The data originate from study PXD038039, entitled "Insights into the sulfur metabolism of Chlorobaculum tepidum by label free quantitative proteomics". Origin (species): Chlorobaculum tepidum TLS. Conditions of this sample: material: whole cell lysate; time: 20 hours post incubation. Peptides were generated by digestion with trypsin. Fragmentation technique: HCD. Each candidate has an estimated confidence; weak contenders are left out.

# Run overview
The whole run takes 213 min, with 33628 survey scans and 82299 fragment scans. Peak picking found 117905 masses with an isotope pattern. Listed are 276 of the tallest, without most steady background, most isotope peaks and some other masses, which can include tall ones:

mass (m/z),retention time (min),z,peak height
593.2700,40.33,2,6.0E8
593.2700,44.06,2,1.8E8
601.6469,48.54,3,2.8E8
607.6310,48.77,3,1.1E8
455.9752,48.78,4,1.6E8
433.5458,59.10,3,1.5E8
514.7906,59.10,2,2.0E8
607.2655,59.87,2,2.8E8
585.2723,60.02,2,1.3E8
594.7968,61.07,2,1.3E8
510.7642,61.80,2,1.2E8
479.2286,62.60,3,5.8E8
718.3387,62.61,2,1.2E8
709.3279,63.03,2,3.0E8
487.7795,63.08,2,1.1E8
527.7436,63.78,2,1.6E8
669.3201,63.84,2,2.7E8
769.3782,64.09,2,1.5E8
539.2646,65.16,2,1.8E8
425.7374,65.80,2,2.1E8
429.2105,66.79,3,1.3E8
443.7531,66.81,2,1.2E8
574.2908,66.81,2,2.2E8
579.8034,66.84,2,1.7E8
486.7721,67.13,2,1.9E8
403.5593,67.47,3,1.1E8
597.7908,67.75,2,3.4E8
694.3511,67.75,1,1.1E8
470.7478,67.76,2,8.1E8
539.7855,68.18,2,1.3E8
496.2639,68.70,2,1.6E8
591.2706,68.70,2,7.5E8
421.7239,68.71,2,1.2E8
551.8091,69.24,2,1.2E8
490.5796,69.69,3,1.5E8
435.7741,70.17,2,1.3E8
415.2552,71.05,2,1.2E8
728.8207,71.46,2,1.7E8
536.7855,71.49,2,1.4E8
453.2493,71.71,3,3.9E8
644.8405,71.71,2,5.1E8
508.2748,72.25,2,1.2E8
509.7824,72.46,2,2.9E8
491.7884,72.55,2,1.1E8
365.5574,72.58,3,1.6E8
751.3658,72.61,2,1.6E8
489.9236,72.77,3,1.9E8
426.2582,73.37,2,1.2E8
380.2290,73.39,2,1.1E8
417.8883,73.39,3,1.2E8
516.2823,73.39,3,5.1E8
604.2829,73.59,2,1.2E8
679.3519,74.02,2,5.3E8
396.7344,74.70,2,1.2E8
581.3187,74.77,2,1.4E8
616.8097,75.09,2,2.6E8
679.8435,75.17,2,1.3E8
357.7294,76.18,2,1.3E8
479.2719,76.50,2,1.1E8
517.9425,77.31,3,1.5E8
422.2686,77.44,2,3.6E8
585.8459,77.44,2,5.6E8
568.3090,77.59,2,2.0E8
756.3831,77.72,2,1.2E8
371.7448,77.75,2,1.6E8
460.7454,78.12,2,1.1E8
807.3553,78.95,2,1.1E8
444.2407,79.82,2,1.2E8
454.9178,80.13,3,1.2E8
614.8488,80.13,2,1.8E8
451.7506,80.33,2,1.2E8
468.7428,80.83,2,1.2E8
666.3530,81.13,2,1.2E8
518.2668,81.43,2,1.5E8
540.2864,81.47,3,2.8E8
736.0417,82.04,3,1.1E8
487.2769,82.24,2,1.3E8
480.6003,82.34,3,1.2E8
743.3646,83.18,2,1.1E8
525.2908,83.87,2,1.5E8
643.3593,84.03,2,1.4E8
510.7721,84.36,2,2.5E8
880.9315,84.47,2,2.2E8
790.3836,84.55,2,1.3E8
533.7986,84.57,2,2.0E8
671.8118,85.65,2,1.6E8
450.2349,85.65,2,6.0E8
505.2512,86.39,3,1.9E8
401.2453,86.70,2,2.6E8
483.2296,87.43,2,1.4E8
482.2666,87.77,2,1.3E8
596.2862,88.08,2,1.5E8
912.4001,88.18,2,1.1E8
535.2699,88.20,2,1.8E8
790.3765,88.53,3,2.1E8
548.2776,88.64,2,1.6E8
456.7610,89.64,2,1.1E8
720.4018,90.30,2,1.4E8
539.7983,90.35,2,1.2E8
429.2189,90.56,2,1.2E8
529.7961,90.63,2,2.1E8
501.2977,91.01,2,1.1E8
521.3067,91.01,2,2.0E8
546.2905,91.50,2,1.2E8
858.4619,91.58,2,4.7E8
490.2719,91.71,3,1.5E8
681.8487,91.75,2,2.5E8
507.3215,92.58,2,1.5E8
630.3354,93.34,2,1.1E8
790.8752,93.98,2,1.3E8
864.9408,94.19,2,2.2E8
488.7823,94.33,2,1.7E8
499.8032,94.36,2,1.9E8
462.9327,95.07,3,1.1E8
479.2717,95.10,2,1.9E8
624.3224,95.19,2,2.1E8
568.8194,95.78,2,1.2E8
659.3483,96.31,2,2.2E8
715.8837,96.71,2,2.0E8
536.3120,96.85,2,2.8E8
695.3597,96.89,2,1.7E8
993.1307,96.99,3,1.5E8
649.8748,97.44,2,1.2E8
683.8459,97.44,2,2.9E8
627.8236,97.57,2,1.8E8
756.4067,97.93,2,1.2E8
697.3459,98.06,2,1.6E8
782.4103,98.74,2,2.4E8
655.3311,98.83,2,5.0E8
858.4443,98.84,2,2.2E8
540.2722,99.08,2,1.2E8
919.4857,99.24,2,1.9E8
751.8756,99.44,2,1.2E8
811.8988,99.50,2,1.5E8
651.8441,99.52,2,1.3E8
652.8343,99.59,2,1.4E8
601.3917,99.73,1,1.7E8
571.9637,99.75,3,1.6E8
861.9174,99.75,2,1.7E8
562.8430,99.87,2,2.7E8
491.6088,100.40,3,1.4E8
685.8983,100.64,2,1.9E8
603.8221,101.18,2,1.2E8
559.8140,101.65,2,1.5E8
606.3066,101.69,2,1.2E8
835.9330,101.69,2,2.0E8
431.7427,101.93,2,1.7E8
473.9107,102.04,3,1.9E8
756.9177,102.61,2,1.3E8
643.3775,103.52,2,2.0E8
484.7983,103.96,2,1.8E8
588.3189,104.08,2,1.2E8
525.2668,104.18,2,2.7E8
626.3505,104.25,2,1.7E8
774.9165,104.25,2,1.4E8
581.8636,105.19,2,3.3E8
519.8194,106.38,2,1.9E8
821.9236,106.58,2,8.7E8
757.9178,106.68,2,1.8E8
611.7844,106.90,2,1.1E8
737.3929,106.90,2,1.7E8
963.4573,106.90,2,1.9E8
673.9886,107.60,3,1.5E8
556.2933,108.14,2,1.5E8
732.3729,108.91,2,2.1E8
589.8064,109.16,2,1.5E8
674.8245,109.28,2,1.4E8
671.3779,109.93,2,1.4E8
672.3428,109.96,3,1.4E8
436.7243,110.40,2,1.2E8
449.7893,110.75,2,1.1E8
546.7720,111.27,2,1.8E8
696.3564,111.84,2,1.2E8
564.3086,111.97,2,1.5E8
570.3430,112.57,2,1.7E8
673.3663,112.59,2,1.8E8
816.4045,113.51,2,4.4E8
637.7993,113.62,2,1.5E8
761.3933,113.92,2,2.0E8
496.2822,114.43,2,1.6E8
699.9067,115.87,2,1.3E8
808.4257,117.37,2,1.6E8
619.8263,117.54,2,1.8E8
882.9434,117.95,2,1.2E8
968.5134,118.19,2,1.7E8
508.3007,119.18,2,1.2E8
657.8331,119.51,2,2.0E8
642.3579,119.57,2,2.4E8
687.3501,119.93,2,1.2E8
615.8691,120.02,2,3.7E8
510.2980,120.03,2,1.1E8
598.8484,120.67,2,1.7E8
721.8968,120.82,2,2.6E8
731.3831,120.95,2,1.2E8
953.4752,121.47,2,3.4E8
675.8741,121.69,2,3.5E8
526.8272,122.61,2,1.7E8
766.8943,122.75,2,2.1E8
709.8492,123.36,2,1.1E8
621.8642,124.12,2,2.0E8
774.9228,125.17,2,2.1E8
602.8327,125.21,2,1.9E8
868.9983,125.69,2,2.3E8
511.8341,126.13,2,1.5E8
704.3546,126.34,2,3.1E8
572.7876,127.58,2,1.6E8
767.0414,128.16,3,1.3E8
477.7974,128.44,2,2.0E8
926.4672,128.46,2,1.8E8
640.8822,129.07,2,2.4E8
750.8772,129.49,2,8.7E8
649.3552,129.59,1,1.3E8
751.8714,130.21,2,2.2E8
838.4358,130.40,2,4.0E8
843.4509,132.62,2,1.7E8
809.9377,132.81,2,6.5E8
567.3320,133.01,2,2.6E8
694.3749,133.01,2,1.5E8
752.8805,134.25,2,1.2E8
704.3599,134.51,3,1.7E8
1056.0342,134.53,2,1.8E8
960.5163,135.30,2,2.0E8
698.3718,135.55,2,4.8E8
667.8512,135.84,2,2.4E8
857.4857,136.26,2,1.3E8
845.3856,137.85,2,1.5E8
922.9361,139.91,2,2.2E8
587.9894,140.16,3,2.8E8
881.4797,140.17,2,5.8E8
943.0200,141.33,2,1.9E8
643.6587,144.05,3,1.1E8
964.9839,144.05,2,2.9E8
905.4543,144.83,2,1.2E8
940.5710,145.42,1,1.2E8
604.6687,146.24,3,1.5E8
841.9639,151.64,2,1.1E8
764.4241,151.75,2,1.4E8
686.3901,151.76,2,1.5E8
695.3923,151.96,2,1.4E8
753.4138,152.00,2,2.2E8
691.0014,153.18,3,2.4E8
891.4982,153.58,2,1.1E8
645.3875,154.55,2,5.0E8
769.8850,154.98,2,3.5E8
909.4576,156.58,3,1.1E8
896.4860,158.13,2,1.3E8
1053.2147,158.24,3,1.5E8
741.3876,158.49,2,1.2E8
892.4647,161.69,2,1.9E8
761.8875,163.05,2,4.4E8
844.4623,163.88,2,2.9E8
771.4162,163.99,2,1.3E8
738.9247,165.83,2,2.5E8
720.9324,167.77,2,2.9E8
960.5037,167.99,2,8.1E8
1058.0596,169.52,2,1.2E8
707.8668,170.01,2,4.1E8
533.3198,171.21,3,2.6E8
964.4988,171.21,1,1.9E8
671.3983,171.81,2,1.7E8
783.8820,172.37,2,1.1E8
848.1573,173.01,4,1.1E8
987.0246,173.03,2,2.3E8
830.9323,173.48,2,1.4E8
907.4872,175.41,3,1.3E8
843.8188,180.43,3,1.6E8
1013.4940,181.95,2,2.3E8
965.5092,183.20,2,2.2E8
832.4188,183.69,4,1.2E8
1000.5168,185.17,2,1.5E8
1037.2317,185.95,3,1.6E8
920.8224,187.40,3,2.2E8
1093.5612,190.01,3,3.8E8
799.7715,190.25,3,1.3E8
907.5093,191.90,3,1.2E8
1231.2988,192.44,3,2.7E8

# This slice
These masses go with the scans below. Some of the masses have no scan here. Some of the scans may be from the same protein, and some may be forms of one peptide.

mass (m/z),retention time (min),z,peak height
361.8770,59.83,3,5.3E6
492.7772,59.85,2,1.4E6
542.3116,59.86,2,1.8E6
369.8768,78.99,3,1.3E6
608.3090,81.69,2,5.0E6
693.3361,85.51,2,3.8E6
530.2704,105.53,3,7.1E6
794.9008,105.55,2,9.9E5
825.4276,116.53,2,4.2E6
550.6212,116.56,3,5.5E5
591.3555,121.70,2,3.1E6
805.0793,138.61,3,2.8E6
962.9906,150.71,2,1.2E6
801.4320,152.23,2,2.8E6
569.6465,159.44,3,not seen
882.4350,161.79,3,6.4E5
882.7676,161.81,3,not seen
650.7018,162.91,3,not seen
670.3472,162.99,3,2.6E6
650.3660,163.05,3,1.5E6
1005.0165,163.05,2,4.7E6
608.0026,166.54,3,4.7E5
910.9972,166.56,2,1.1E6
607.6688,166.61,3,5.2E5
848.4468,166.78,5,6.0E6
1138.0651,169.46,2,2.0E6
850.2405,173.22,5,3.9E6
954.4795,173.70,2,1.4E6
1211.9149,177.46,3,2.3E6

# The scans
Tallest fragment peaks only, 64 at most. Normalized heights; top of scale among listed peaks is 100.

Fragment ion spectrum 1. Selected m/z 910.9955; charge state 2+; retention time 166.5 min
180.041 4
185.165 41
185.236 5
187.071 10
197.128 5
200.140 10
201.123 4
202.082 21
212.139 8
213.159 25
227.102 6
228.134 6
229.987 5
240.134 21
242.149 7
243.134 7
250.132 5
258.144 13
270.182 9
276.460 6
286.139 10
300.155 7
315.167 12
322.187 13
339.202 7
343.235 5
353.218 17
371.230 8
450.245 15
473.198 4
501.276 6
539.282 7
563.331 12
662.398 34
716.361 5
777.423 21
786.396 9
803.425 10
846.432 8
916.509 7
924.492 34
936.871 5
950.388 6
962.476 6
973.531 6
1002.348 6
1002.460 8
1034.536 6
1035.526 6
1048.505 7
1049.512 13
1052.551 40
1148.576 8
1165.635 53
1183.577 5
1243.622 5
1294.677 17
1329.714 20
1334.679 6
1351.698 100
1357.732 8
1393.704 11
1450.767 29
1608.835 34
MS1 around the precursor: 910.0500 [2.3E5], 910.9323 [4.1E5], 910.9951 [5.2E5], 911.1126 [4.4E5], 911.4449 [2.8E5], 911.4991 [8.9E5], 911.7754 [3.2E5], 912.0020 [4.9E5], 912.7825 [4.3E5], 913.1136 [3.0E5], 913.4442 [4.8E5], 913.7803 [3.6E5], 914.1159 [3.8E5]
Candidates:
1) IVGTVGELQFDVIQFR (99%)
Source protein: Peptide chain release factor 3 (prfC, Q8KE72)
Annotation: a2 at 185.165; int GE at 187.071; int TV at 201.123; b2 at 213.159; int VGT-H2O at 240.134; int LQ at 242.149; int EL at 243.134; int VGT at 258.144; b3 at 270.182; int VGE at 286.139; int GEL at 300.155; int GTVG at 315.167; y2 at 322.187; a4 at 343.235; b4-H2O at 353.218; b4 at 371.230; y3 at 450.245; y4 at 563.331; y5 at 662.398; y6 at 777.423; y7 at 924.492; y8-H2O at 1034.536; y8-NH3 at 1035.526; y8 at 1052.551; y9 at 1165.635; y10 at 1294.677; y11-NH3 at 1334.679; y11 at 1351.698; y12 at 1450.767; y14 at 1608.835

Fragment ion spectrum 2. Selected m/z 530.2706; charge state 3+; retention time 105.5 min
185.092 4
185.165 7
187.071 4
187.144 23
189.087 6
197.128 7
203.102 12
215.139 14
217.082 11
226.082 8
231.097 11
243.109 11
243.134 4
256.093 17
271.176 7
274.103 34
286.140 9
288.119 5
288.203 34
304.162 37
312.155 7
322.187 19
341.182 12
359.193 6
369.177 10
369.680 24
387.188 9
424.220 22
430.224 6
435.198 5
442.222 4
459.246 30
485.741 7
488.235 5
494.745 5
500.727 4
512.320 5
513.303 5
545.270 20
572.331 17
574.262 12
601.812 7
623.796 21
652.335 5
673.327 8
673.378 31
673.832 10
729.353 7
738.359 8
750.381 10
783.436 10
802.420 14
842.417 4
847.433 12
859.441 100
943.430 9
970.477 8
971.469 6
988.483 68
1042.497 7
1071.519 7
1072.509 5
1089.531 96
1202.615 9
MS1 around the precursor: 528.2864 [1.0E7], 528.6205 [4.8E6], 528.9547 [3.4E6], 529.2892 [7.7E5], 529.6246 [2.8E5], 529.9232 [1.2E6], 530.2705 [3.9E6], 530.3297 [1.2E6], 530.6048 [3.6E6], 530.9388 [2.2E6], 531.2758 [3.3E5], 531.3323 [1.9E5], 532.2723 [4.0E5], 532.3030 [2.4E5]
Candidates:
1) IGDTLTEGETLHFR (99%)
Source protein: Peptide chain release factor 3 (prfC, Q8KE72)
Annotation: int EG at 187.071; int TL-CO at 187.144; int DT-CO at 189.087; int TL-H2O at 197.128; int TE-CO at 203.102; int TL at 215.139; int DT at 217.082; int TE at 231.097; int GDT-H2O at 256.093; int GDT at 274.103; b3 at 286.140; int TEG at 288.119; y2 at 322.187; a4 at 359.193; b4-H2O at 369.177; b4 at 387.188; y7^2 at 430.224; y3-NH3 at 442.222; y3 at 459.246; y8-H2O^2 at 485.741; y8^2 at 494.745; y9^2 at 545.270; y4 at 572.331; y10^2 at 601.812; y11^2 at 652.335; y5 at 673.378; y13-H2O^2 at 729.353; y13^2 at 738.359; y6 at 802.420; y7-NH3 at 842.417; y7 at 859.441; y8-H2O at 970.477; y8 at 988.483; y9-H2O at 1071.519; y9-NH3 at 1072.509; y9 at 1089.531; y10 at 1202.615

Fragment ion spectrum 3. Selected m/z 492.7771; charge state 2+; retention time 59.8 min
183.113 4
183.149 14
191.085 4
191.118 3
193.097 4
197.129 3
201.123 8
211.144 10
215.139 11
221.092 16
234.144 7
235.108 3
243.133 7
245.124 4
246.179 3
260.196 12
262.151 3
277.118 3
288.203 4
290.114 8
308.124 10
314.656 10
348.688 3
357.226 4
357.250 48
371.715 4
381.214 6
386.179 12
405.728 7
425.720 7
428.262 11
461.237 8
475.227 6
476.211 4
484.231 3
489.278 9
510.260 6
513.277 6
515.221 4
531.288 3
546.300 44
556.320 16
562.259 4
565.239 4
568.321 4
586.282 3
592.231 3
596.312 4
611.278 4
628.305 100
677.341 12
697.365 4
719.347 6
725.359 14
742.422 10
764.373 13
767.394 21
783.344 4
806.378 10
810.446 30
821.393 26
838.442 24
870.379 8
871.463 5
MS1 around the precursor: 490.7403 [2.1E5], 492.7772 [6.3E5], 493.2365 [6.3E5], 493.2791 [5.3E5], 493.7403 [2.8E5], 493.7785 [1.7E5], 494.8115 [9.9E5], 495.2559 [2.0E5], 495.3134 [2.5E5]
Candidates:
1) LENRDPLK (95%)
Source protein: Peptide chain release factor 3 (prfC, Q8KE72)
Annotation: a2 at 215.139; b2 at 243.133; y2 at 260.196; b5^2 at 314.656; y3 at 357.250; y6^2 at 371.715; int NRD at 386.179; b4 at 513.277; int ENRD at 515.221; b5-NH3 at 611.278; b5 at 628.305; a6 at 697.365; b6 at 725.359; y6 at 742.422; a7 at 810.446; b7 at 838.442; y7 at 871.463

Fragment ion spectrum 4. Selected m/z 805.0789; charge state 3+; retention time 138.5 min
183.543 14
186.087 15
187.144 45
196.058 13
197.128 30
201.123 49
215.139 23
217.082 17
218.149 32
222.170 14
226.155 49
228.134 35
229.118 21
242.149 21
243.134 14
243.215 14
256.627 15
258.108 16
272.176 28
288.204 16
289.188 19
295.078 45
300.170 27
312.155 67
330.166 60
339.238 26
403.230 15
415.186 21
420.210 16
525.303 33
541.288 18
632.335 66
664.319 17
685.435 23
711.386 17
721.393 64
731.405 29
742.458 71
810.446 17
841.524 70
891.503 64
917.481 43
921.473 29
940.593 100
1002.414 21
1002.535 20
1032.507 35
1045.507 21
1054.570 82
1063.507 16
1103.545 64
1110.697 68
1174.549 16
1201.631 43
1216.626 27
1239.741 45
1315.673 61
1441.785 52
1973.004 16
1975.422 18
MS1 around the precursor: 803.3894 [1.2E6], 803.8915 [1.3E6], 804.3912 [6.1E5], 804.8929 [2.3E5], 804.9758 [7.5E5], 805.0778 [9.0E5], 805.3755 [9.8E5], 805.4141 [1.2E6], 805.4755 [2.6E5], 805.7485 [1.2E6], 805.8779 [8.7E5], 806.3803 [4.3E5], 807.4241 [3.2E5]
Candidates:
1) LTDIEGIDDPKLADWVGTANAAK (99%)
Source protein: Peptide chain release factor 3 (prfC, Q8KE72)
Annotation: a2 at 187.144; b2-H2O at 197.128; y2-NH3 at 201.123; b2 at 215.139; y2 at 218.149; y3 at 289.188; b3-H2O at 312.155; b3 at 330.166; int PKL at 339.238; y4 at 403.230; int DIEG at 415.186; int PKLAD at 525.303; y7 at 632.335; int PKLADW at 711.386; y14^2 at 721.393; y8 at 731.405; y9 at 917.481; y18^2 at 921.473; y10 at 1032.507; y11 at 1103.545; y12 at 1216.626; y14 at 1441.785
Probably co-isolated: M(+15.99)M(+15.99)NFYGNFSVLVR (2+, m/z 805.38): b2 at 295.078; y8 at 891.503; y9 at 1054.570; y10 at 1201.631; y11 at 1315.673

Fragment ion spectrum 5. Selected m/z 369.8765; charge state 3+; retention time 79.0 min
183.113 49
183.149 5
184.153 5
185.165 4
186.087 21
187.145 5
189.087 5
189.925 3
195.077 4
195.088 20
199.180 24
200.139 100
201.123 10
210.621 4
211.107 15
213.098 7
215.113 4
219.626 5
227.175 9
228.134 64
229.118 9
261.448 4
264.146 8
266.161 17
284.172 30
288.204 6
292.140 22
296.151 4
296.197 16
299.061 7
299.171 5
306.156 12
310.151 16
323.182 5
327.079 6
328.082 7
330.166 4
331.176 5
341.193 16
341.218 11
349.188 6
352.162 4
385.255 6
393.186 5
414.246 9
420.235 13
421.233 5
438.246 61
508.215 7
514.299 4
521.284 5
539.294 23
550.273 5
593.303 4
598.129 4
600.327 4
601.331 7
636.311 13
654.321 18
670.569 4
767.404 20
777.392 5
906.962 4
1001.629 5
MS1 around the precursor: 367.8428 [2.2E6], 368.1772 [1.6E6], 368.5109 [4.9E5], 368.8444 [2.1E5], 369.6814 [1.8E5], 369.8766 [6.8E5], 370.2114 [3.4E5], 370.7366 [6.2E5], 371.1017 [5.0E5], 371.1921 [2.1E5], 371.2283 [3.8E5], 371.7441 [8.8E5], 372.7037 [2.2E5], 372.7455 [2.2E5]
Candidates:
1) INILDTPGHK (99%)
Source protein: Peptide chain release factor 3 (prfC, Q8KE72)
Annotation: int GH at 195.088; int IL-CO at 199.180; a2 at 200.139; int LD-CO at 201.123; b2-NH3 at 211.107; y4^2 at 219.626; int IL at 227.175; b2 at 228.134; int LD at 229.118; y2-H2O at 266.161; y2 at 284.172; int PGH at 292.140; y3-H2O at 323.182; int LDT at 330.166; y3 at 341.193; b3 at 341.218; int TPGH at 393.186; y4-H2O at 420.235; y4 at 438.246; y5-H2O at 521.284; y5 at 539.294; y6-H2O at 636.311; y6 at 654.321; y7 at 767.404

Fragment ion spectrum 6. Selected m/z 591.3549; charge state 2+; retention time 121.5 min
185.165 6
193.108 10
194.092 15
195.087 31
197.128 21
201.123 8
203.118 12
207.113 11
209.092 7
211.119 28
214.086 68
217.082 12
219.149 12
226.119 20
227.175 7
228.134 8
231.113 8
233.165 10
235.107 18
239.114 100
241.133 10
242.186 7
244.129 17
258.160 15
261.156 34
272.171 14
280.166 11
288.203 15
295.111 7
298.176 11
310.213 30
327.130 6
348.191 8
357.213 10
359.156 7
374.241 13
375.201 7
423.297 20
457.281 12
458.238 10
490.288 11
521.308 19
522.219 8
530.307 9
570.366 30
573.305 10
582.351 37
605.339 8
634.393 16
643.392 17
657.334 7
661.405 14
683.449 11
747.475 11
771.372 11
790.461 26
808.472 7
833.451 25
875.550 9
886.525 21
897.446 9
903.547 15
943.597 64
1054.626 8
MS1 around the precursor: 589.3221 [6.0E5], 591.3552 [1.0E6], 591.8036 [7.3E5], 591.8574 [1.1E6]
Candidates:
1) HTPVIIFINK (99%)
Source protein: Peptide chain release factor 3 (prfC, Q8KE72)
Annotation: int PV at 197.128; a2 at 211.119; int II at 227.175; int IN at 228.134; b2 at 239.114; y2-NH3 at 244.129; y2 at 261.156; int TPV-H2O at 280.166; int TPV at 298.176; int PVI at 310.213; y3-NH3 at 357.213; y3 at 374.241; int FIN at 375.201; int PVII at 423.297; y4 at 521.308; b5-H2O at 530.307; int PVIIF at 570.366; parent-H2O^2 at 582.351; y5 at 634.393; b6-H2O at 643.392; b6 at 661.405; int PVIIFI at 683.449; y6 at 747.475; b7-H2O at 790.461; b7 at 808.472; b8-H2O at 903.547; y8 at 943.597

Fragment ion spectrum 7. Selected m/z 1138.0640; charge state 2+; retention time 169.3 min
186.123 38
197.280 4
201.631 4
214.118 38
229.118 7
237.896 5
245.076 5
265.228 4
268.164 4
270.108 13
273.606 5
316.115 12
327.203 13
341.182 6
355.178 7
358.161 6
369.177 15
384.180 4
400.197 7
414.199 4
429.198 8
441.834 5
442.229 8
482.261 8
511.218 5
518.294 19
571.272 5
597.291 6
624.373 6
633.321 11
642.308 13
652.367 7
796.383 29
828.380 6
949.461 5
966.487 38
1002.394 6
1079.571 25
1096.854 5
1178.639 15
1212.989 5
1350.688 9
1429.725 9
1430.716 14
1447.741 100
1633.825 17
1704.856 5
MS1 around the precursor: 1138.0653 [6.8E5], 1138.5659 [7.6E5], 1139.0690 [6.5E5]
Candidates:
1) NVIDEAWPGDVIGLYDNGSLK (99%)
Source protein: Peptide chain release factor 3 (prfC, Q8KE72)
Annotation: a2 at 186.123; b2 at 214.118; int ID at 229.118; int DE at 245.076; int PGD at 270.108; int DEA at 316.115; b3 at 327.203; int AWP at 355.178; int IDE at 358.161; int PGDV at 369.177; int IDEA at 429.198; b4 at 442.229; int PGDVI at 482.261; y5 at 518.294; b5 at 571.272; y6 at 633.321; b6 at 642.308; y7 at 796.383; b7 at 828.380; y9-NH3 at 949.461; y9 at 966.487; y10 at 1079.571; y11 at 1178.639; y13 at 1350.688; y14-H2O at 1429.725; y14-NH3 at 1430.716; y14 at 1447.741; y15 at 1633.825; y16 at 1704.856

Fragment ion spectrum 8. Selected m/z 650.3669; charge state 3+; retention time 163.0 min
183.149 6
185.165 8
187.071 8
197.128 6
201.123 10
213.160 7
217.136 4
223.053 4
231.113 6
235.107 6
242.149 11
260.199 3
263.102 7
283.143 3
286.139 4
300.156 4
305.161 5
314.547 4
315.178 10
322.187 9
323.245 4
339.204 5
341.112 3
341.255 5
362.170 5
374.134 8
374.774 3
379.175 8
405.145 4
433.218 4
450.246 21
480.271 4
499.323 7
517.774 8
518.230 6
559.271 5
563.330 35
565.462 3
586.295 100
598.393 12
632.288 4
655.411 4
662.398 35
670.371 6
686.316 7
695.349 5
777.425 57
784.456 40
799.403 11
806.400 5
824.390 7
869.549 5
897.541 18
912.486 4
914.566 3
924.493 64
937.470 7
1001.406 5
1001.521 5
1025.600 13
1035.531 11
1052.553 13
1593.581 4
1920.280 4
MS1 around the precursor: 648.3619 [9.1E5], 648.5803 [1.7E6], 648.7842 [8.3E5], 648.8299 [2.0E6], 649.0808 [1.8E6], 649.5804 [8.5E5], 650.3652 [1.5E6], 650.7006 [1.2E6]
Relative to scan 1, this peptide measures about 128.10 Da heavier. Recurring here: that scan's y2, y3, y4, y5, y6, y7 and y8. Moved by the same mass: that scan's b2 to 341.255 (b3 here), b4 to 499.323 (b5 here).
Candidates:
1) KIVGTVGELQFDVIQFR (99%)
Source protein: Peptide chain release factor 3 (prfC, Q8KE72)
Annotation: int IV-CO at 185.165; int GE at 187.071; int TV at 201.123; int IV at 213.160; int FD-CO at 235.107; int LQ at 242.149; int FD at 263.102; int VGE at 286.139; int GEL at 300.156; y2-NH3 at 305.161; y2 at 322.187; b3-H2O at 323.245; b3 at 341.255; int FDV at 362.170; y3-NH3 at 433.218; y3 at 450.246; b5 at 499.323; y8-H2O^2 at 517.774; y4 at 563.330; b6 at 598.393; b7 at 655.411; y5 at 662.398; y6 at 777.425; b8 at 784.456; a9 at 869.549; b9 at 897.541; y7 at 924.493; b10 at 1025.600; y8-NH3 at 1035.531; y8 at 1052.553

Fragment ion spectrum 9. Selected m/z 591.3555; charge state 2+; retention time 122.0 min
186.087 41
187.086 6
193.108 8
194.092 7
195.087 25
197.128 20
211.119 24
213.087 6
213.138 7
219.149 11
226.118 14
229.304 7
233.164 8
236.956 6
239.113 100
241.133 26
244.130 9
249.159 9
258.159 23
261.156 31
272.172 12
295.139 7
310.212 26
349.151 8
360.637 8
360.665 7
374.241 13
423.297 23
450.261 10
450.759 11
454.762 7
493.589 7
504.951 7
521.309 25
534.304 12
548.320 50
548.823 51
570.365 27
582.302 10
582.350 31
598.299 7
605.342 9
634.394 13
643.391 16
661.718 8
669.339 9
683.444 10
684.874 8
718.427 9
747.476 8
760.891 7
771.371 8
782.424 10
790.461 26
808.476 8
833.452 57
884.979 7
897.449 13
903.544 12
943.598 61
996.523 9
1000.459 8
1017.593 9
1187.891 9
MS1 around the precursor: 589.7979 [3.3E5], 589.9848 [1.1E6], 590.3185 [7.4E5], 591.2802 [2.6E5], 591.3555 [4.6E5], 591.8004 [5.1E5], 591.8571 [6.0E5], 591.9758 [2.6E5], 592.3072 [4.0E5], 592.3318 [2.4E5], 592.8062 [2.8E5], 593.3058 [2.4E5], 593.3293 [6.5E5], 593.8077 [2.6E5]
Same precursor as scan 6. Recurring here: scan 6's b2, b7, y2, y3, y4, y5, y6 and y8.
Candidates:
1) HTPVIIFINK (99%)
Source protein: Peptide chain release factor 3 (prfC, Q8KE72)
Annotation: int PV at 197.128; a2 at 211.119; b2 at 239.113; y2-NH3 at 244.130; y2 at 261.156; int PVI at 310.212; y3 at 374.241; int PVII at 423.297; y4 at 521.309; b5 at 548.320; int PVIIF at 570.365; parent-H2O^2 at 582.350; y5 at 634.394; b6-H2O at 643.391; y6 at 747.476; b7-H2O at 790.461; b7 at 808.476; b8-H2O at 903.544; y8 at 943.598; b9-H2O at 1017.593
Probably co-isolated: WVDIALYM(+15.99)R (2+, m/z 591.80): y4 at 598.299; y5 at 669.339; y6 at 782.424; y7 at 897.449; y8 at 996.523

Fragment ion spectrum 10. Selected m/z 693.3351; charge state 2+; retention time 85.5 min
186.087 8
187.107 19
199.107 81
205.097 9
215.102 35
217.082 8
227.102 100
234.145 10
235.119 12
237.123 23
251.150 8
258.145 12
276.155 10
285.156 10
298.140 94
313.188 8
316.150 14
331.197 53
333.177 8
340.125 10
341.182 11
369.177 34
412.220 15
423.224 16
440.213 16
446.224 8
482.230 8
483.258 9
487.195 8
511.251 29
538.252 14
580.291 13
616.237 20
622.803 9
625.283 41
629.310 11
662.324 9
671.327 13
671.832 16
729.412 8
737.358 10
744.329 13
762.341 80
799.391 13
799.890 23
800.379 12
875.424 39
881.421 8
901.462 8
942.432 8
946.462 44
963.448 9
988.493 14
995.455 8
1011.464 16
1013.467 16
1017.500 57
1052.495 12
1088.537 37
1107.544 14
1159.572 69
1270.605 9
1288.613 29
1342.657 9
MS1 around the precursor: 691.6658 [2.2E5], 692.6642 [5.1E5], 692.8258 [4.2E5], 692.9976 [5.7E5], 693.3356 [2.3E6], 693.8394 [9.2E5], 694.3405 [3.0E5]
Candidates: no peptide assigned

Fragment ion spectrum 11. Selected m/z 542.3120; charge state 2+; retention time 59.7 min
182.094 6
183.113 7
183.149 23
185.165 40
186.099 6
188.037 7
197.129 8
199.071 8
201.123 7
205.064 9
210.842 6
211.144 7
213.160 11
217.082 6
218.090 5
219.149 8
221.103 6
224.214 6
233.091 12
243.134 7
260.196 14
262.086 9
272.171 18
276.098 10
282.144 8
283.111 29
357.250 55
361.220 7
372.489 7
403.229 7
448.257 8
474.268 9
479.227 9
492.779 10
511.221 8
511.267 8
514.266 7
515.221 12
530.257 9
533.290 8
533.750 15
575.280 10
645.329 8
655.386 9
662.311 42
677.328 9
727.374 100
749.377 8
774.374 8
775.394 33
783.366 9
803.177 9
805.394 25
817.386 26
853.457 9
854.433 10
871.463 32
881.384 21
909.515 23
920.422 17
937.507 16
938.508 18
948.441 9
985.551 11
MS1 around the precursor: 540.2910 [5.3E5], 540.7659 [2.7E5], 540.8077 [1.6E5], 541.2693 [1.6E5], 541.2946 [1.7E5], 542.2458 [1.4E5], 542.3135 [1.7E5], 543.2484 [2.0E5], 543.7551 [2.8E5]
Relative to scan 3, the neutral mass is about 99.07 Da heavier. The two peak together, so the shorter may have broken off the longer in the ion source. The peaks in common include that scan's y2, y3 and y7. Moved by the same mass: scan 3's b5 to 727.374 (b6 here), b7 to 937.507 (b8 here).
Candidates:
1) VLENRDPLK (99%)
Source protein: Peptide chain release factor 3 (prfC, Q8KE72)
Annotation: a2 at 185.165; b2 at 213.160; y2 at 260.196; y3 at 357.250; y8^2 at 492.779; int ENRD at 515.221; b6 at 727.374; y7-H2O at 853.457; y7-NH3 at 854.433; y7 at 871.463; a8 at 909.515; b8 at 937.507; b8 isotope at 938.508
Probably co-isolated: GM(+15.99)GM(+15.99)FEEPR (2+, m/z 543.22): b2 at 205.064; b3 at 262.086; y2 at 272.171; y4 at 530.257; y5 at 677.328; y7 at 881.384

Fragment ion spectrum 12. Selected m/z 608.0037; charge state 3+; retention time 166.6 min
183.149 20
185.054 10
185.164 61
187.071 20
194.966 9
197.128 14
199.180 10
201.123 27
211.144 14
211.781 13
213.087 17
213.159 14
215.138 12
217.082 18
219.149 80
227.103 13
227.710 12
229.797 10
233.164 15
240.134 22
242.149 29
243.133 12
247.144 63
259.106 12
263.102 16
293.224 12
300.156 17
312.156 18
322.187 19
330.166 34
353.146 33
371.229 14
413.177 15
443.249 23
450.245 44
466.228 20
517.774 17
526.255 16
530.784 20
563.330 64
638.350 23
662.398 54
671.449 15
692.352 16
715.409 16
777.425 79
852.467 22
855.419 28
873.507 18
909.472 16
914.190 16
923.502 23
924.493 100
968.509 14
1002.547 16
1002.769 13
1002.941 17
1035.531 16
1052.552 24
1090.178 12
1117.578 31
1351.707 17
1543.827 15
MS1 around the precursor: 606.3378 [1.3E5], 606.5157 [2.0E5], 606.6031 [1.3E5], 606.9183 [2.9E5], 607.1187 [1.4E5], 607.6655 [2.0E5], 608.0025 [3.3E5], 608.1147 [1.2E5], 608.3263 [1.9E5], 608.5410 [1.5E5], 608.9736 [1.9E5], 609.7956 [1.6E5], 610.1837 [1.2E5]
Candidates:
1) IVGTVGELQFDVIQFR via the M+1 peak (99%)
Source protein: Peptide chain release factor 3 (prfC, Q8KE72)
Annotation: a2 at 185.164; b2 at 213.159; int GEL at 300.156; y2 at 322.187; b4 at 371.229; y3 at 450.245; y8-H2O^2 at 517.774; y4 at 563.330; b7-H2O at 638.350; y5 at 662.398; y6 at 777.425; y7 at 924.493; y8-NH3 at 1035.531; y8 at 1052.552; y11 at 1351.707

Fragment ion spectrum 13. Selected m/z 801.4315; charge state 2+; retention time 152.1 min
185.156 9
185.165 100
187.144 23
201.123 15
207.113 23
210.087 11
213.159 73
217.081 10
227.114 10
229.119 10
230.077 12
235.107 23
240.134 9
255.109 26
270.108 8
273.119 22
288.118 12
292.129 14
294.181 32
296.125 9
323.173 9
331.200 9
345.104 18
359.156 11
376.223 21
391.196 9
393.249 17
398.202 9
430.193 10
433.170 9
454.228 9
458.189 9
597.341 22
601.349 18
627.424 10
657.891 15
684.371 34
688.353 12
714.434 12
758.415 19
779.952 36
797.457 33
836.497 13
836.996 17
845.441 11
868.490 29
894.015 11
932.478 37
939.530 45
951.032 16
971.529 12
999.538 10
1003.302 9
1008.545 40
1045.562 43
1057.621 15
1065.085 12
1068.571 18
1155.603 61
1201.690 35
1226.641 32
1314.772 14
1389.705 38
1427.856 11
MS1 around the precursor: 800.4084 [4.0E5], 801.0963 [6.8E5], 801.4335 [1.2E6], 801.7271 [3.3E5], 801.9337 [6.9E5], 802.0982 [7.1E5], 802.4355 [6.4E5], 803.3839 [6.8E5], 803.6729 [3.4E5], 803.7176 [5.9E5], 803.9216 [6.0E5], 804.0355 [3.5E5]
Candidates:
1) IVYASEAALSGFVFK (99%)
Source protein: Peptide chain release factor 3 (prfC, Q8KE72)
Annotation: a2 at 185.165; int LS at 201.123; int YA-CO at 207.113; b2 at 213.159; int SE at 217.081; int YA at 235.107; int ASE-H2O at 270.108; int ASE at 288.118; int SGF at 292.129; y2 at 294.181; int ASEA at 359.156; b3 at 376.223; int SGFV at 391.196; y3 at 393.249; y5 at 597.341; y6 at 684.371; y7 at 797.457; y8 at 868.490; y9 at 939.530; y10 at 1068.571; y11 at 1155.603; y12 at 1226.641; y13 at 1389.705

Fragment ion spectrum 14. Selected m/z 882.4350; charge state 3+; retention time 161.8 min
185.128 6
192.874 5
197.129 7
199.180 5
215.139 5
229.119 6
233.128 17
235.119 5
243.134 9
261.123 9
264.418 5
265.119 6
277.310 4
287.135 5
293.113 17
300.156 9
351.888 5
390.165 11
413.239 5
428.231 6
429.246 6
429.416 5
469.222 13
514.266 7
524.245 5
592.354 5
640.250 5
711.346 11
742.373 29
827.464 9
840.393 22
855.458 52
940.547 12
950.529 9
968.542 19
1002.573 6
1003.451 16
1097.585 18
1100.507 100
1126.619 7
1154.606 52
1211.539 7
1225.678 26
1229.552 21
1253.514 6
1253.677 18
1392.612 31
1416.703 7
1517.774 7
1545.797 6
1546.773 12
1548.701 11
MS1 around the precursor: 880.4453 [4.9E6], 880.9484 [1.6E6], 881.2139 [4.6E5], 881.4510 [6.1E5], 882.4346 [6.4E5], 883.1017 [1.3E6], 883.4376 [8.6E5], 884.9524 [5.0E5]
Candidates:
1) LREDVELIEGVYEPYELEMYR (99%)
Source protein: Peptide chain release factor 3 (prfC, Q8KE72)
Annotation: int EL-CO at 215.139; int VE at 229.119; int PY-CO at 233.128; y3^2 at 235.119; int EL at 243.134; int PY at 261.123; int YE-CO at 265.119; int YE at 293.113; int IEG at 300.156; int YEP at 390.165; int LIEG at 413.239; b7^2 at 428.231; y3 at 469.222; b4 at 514.266; y5 at 711.346; b6 at 742.373; a7 at 827.464; y6 at 840.393; b7 at 855.458; a8 at 940.547; b8-H2O at 950.529; b8 at 968.542; y7 at 1003.451; b9 at 1097.585; y8 at 1100.507; b10 at 1154.606; y9-H2O at 1211.539; a11 at 1225.678; y9 at 1229.552; b11 at 1253.677; y10 at 1392.612; y12 at 1548.701

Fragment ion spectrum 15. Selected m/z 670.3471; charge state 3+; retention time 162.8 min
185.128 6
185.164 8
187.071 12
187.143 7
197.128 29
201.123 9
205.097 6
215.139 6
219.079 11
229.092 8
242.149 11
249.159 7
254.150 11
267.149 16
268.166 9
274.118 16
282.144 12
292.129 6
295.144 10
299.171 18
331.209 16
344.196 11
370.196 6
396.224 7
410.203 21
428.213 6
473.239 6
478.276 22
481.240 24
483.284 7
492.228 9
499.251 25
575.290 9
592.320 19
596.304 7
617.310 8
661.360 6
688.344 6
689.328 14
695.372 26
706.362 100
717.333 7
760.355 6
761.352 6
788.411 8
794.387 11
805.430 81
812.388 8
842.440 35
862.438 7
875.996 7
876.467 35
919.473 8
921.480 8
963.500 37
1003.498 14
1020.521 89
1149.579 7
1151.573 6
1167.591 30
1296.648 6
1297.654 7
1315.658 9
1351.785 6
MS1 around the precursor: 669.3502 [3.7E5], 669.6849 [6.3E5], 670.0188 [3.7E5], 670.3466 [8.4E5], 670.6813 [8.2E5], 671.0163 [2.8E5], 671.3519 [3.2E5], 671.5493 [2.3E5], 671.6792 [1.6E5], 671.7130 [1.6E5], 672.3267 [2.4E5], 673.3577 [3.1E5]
Candidates:
1) EGLQAPVFFGSAVNNFGVR (99%)
Source protein: Peptide chain release factor 3 (prfC, Q8KE72)
Annotation: b2 at 187.071; int PV at 197.128; int FG at 205.097; int NN at 229.092; int LQ at 242.149; int FF-CO at 267.149; int APV at 268.166; int FGS-H2O at 274.118; b3-H2O at 282.144; int FGS at 292.129; int FF at 295.144; int GLQ at 299.171; y3 at 331.209; int PVF at 344.196; int QAPV at 396.224; b4-H2O at 410.203; b4 at 428.213; y4 at 478.276; b5-H2O at 481.240; b5 at 499.251; y5-NH3 at 575.290; y5 at 592.320; b6 at 596.304; b7 at 695.372; y6 at 706.362; y7-NH3 at 788.411; y7 at 805.430; b8 at 842.440; y8 at 876.467; y9 at 963.500; y10-NH3 at 1003.498; y10 at 1020.521; y11-H2O at 1149.579; y11 at 1167.591; y12-H2O at 1296.648; y12-H2O isotope at 1297.654

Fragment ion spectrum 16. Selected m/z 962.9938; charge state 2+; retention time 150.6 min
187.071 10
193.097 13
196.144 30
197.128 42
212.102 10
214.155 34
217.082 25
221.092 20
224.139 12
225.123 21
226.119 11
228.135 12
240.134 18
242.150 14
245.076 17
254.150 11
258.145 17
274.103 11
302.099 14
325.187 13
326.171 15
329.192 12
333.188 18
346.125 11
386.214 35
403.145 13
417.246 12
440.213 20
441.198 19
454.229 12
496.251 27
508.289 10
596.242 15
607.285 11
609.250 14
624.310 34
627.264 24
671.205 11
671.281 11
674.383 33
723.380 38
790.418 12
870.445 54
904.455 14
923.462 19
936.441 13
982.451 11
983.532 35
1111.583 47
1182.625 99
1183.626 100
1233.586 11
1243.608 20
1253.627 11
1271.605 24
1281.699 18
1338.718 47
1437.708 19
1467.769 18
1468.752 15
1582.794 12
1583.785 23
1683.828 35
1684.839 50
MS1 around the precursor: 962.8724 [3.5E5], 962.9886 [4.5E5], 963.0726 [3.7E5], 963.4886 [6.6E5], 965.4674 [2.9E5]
Candidates:
1) QLTDEGVAQLFVQYGTR (99%)
Source protein: Peptide chain release factor 3 (prfC, Q8KE72)
Annotation: int EG at 187.071; int YG-CO at 193.097; a2 at 214.155; int TD at 217.082; int YG at 221.092; b2-H2O at 224.139; b2-NH3 at 225.123; int VQ at 228.135; b2 at 242.150; int DE at 245.076; int DEG at 302.099; b3-H2O at 325.187; b3-NH3 at 326.171; y3 at 333.188; int TDE at 346.125; int TDEG at 403.145; b4-H2O at 440.213; b4-NH3 at 441.198; y4 at 496.251; y5-NH3 at 607.285; y5 at 624.310; b6-NH3 at 627.264; y6 at 723.380; y7 at 870.445; y8 at 983.532; y9 at 1111.583; y10 at 1182.625; y10 isotope at 1183.626; y11 at 1281.699; y12 at 1338.718; y13 at 1467.769; y14 at 1582.794; y14 isotope at 1583.785; y15 at 1683.828; y15 isotope at 1684.839

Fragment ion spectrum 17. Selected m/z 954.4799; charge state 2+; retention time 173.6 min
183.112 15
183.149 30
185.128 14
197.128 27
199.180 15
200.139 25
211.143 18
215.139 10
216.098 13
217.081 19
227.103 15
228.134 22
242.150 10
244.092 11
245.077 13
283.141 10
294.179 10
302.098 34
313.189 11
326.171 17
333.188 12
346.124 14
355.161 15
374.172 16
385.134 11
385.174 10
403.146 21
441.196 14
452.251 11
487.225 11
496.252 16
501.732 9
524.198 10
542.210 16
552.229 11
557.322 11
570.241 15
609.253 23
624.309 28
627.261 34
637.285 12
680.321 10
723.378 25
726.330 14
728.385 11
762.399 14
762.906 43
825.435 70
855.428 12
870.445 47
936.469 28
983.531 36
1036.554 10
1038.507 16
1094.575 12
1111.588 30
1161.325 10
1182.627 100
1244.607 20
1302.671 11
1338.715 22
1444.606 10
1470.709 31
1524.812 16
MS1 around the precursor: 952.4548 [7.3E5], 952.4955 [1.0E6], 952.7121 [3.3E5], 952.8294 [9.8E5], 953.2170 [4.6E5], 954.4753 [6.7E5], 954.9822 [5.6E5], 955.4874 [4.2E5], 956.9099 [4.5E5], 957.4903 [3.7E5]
Compared with scan 16, this peptide measures about 17.03 Da lighter. Recurring here: that scan's y4, y5, y6, y7, y8, y9, y10 and y12.
Candidates:
1) (-17.03)-QLTDEGVAQLFVQYGTR (99%)
Source protein: Peptide chain release factor 3 (prfC, Q8KE72)
Annotation: a2 at 197.128; int GVA at 228.134; int DEG at 302.098; int AQL at 313.189; b3 at 326.171; y3 at 333.188; int TDE at 346.124; int TDEG at 403.146; b4 at 441.196; y4 at 496.252; b5-H2O at 552.229; b5 at 570.241; b6-H2O at 609.253; y5 at 624.309; b6 at 627.261; y6 at 723.378; b7 at 726.330; y7 at 870.445; y8 at 983.531; b10 at 1038.507; y9 at 1111.588; y10 at 1182.627; y12 at 1338.715

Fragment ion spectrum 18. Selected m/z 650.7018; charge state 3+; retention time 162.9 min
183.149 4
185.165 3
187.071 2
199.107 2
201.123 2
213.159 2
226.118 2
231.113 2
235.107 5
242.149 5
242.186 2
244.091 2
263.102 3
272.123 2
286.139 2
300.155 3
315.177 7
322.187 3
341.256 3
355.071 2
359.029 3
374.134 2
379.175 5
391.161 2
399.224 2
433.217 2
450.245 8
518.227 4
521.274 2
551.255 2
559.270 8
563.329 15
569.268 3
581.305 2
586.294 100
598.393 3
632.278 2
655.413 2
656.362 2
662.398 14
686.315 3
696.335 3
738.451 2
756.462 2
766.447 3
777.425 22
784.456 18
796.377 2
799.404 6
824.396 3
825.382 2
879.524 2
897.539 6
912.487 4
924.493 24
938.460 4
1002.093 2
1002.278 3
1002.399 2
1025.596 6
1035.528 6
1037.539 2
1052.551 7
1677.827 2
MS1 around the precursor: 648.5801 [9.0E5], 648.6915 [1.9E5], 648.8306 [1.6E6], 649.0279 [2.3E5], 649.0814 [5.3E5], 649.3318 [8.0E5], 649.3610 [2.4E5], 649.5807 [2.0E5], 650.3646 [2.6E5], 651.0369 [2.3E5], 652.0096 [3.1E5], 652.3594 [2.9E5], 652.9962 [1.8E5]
Candidates:
1) KIVGTVGELQFDVIQFR via the M+1 peak (99%)
Source protein: Peptide chain release factor 3 (prfC, Q8KE72)
Annotation: b2 at 242.186; int VGE at 286.139; int GEL at 300.155; y2 at 322.187; b3 at 341.256; int QFD at 391.161; int VGEL at 399.224; y3-NH3 at 433.217; y3 at 450.245; y4 at 563.329; b6 at 598.393; b7 at 655.413; y5 at 662.398; a8 at 756.462; b8-H2O at 766.447; y6 at 777.425; b8 at 784.456; b9-H2O at 879.524; b9 at 897.539; y7 at 924.493; b10 at 1025.596; y8-NH3 at 1035.528; y8 at 1052.551

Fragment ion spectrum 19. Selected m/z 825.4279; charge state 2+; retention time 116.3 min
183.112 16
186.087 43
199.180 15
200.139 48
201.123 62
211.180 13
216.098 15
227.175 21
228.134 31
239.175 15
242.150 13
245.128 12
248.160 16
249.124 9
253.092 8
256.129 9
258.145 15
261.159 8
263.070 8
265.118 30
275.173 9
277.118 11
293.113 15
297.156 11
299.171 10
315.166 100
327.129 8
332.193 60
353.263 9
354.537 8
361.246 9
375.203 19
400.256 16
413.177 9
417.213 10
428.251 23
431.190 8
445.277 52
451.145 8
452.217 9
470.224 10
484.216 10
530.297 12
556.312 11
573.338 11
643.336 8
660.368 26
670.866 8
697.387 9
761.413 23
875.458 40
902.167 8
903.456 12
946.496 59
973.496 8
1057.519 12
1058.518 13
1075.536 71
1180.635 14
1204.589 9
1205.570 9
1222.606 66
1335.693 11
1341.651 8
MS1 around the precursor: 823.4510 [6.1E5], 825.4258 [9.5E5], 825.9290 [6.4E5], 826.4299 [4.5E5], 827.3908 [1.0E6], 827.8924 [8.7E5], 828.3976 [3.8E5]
Candidates:
1) SLNLFEANTSQIGQK (99%)
Source protein: Peptide chain release factor 3 (prfC, Q8KE72)
Annotation: b2-H2O at 183.112; int AN at 186.087; int LN-CO at 200.139; b2 at 201.123; int NT at 216.098; int LN at 228.134; int QI at 242.150; int FE-CO at 249.124; y2-NH3 at 258.145; int LF at 261.159; y2 at 275.173; int FE at 277.118; b3-H2O at 297.156; int QIG at 299.171; b3 at 315.166; y3 at 332.193; int NLF at 375.203; a4 at 400.256; b4 at 428.251; int NTSQ at 431.190; y4 at 445.277; y5-NH3 at 556.312; y5 at 573.338; y6-NH3 at 643.336; y6 at 660.368; y7 at 761.413; y8 at 875.458; y9 at 946.496; y10-H2O at 1057.519; y10-NH3 at 1058.518; y10 at 1075.536; y11-H2O at 1204.589; b11 at 1205.570; y11 at 1222.606; y12 at 1335.693

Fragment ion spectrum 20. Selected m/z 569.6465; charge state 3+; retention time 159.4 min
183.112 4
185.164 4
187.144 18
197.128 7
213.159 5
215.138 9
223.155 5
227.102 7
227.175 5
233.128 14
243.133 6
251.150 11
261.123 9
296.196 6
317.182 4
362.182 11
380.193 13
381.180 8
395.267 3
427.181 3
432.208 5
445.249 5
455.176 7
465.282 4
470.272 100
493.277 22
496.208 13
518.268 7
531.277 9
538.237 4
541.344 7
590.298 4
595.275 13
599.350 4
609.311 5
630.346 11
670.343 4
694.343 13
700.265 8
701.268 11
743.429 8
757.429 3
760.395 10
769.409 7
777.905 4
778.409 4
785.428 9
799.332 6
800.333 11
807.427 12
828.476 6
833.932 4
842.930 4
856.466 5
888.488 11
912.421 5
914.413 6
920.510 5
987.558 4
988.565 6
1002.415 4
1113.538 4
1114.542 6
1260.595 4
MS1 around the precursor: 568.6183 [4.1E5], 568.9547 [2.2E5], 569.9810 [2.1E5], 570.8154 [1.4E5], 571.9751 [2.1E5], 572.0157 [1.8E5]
Candidates:
1) TLTAVDSVILVVDSM(+15.99)K (90%)
Source protein: Peptide chain release factor 3 (prfC, Q8KE72)
Annotation: a2 at 187.144; b2-H2O at 197.128; b2 at 215.138; y3-CH4SO at 317.182; y3 at 381.180; y4-CH4SO at 432.208; y4 at 496.208; y5-CH4SO at 531.277; y5 at 595.275; y6-CH4SO at 630.346; b7-H2O at 670.343; y6 at 694.343; y7-CH4SO at 743.429; b8-H2O at 769.409; y7 at 807.427; y8 at 920.510

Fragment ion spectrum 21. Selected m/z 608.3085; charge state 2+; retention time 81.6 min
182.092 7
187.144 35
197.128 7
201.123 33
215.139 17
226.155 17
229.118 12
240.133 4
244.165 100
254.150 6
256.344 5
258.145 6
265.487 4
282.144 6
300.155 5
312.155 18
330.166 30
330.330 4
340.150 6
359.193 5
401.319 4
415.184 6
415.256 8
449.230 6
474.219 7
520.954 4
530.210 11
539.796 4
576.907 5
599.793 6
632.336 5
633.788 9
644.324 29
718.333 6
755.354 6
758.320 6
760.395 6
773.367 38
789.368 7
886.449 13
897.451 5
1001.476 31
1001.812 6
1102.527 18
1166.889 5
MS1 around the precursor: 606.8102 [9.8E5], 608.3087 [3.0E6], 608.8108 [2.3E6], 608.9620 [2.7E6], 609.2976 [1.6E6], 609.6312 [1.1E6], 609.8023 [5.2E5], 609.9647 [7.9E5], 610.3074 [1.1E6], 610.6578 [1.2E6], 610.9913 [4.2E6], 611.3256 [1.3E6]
Against scan 4, the neutral mass is about 1197.61 Da lighter. Shared peaks include that scan's b2 and b3. Shifted by that mass: that scan's y14 to 244.165 (y2 here).
Candidates:
1) LTDIEGIDDPK (99%)
Source protein: Peptide chain release factor 3 (prfC, Q8KE72)
Annotation: a2 at 187.144; b2-H2O at 197.128; int DI-CO at 201.123; b2 at 215.139; y2-H2O at 226.155; int DI at 229.118; y2 at 244.165; int IEG-H2O at 282.144; int IEG at 300.155; b3-H2O at 312.155; b3 at 330.166; y3 at 359.193; int DIEG at 415.184; y4 at 474.219; parent-NH3^2 at 599.793; y6 at 644.324; y7-H2O at 755.354; y7 at 773.367; y8 at 886.449; y9 at 1001.476; y10 at 1102.527

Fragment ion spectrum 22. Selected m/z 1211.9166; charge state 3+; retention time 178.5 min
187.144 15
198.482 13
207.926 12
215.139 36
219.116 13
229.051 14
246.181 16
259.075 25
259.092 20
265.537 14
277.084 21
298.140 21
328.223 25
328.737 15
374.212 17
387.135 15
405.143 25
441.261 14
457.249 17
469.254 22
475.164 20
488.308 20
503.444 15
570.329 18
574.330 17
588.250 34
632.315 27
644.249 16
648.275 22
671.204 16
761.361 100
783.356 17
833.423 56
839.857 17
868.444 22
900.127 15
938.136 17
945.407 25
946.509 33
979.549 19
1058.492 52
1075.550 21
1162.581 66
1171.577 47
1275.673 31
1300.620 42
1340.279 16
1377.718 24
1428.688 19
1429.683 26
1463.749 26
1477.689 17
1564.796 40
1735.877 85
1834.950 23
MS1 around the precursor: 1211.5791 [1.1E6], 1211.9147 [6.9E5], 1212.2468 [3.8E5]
Candidates: no reliable match

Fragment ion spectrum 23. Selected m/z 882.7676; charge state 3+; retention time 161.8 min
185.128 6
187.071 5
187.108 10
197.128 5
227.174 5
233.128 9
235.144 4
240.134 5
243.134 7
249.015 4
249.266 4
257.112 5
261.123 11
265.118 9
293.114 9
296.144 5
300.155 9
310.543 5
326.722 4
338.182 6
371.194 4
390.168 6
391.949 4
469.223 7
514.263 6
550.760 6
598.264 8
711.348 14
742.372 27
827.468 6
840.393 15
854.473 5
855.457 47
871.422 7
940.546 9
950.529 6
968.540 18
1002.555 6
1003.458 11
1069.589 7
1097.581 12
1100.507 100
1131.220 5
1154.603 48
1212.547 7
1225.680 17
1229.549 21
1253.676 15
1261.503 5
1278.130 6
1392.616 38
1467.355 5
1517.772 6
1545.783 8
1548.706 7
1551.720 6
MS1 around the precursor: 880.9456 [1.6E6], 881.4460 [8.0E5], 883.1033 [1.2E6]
Candidates:
1) LREDVELIEGVYEPYELEMYR via the M+1 peak (99%)
Source protein: Peptide chain release factor 3 (prfC, Q8KE72)
Annotation: int EG at 187.071; int LI at 227.174; int PY-CO at 233.128; int EL at 243.134; int PY at 261.123; int YE-CO at 265.118; int YE at 293.114; int IEG at 300.155; y2 at 338.182; int YEP at 390.168; y3 at 469.223; b4 at 514.263; y8^2 at 550.760; y4 at 598.264; y5 at 711.348; b6 at 742.372; y6 at 840.393; b7 at 855.457; a8 at 940.546; b8-H2O at 950.529; b8 at 968.540; y7 at 1003.458; a9 at 1069.589; b9 at 1097.581; y8 at 1100.507; b10 at 1154.603; a11 at 1225.680; y9 at 1229.549; b11 at 1253.676; y10 at 1392.616; b13 at 1545.783; y12 at 1548.706

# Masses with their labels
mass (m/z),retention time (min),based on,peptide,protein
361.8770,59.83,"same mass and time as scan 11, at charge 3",VLENRDPLK,prfC
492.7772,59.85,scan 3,LENRDPLK,prfC
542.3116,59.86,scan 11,VLENRDPLK,prfC
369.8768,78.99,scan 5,INILDTPGHK,prfC
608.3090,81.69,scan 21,LTDIEGIDDPK,prfC
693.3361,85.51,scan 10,unknown,-
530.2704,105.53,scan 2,IGDTLTEGETLHFR,prfC
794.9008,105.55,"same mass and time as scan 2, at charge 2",IGDTLTEGETLHFR,prfC
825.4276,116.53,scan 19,SLNLFEANTSQIGQK,prfC
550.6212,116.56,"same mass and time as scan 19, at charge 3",SLNLFEANTSQIGQK,prfC
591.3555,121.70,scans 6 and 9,HTPVIIFINK,prfC
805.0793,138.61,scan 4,LTDIEGIDDPKLADWVGTANAAK,prfC
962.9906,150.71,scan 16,QLTDEGVAQLFVQYGTR,prfC
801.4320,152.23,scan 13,IVYASEAALSGFVFK,prfC
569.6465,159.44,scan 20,TLTAVDSVILVVDSM(+15.99)K,prfC
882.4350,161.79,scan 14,LREDVELIEGVYEPYELEMYR,prfC
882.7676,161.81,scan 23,LREDVELIEGVYEPYELEMYR via the M+1 peak,prfC
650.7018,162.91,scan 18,KIVGTVGELQFDVIQFR via the M+1 peak,prfC
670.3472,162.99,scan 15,EGLQAPVFFGSAVNNFGVR,prfC
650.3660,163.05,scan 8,KIVGTVGELQFDVIQFR,prfC
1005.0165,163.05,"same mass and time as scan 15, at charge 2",EGLQAPVFFGSAVNNFGVR,prfC
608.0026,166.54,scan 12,IVGTVGELQFDVIQFR via the M+1 peak,prfC
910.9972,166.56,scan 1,IVGTVGELQFDVIQFR,prfC
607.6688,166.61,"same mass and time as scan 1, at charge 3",IVGTVGELQFDVIQFR,prfC
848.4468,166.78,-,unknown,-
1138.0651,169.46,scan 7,NVIDEAWPGDVIGLYDNGSLK,prfC
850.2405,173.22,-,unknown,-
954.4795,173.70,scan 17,(-17.03)-QLTDEGVAQLFVQYGTR,prfC
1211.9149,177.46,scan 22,unknown,-

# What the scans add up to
- Scans 1, 2, 3, 4, 5, 6, 7, 8, 9, 11, 12, 13, 14, 15, 16, 17, 18, 19, 20, 21 and 23: 16 peptides of Peptide chain release factor 3 (prfC, Q8KE72). These scans cover residues 81-90, 99-114, 131-140, 186-263, 285-299, 351-385, 397-405 and 415-448 of its 531 residues.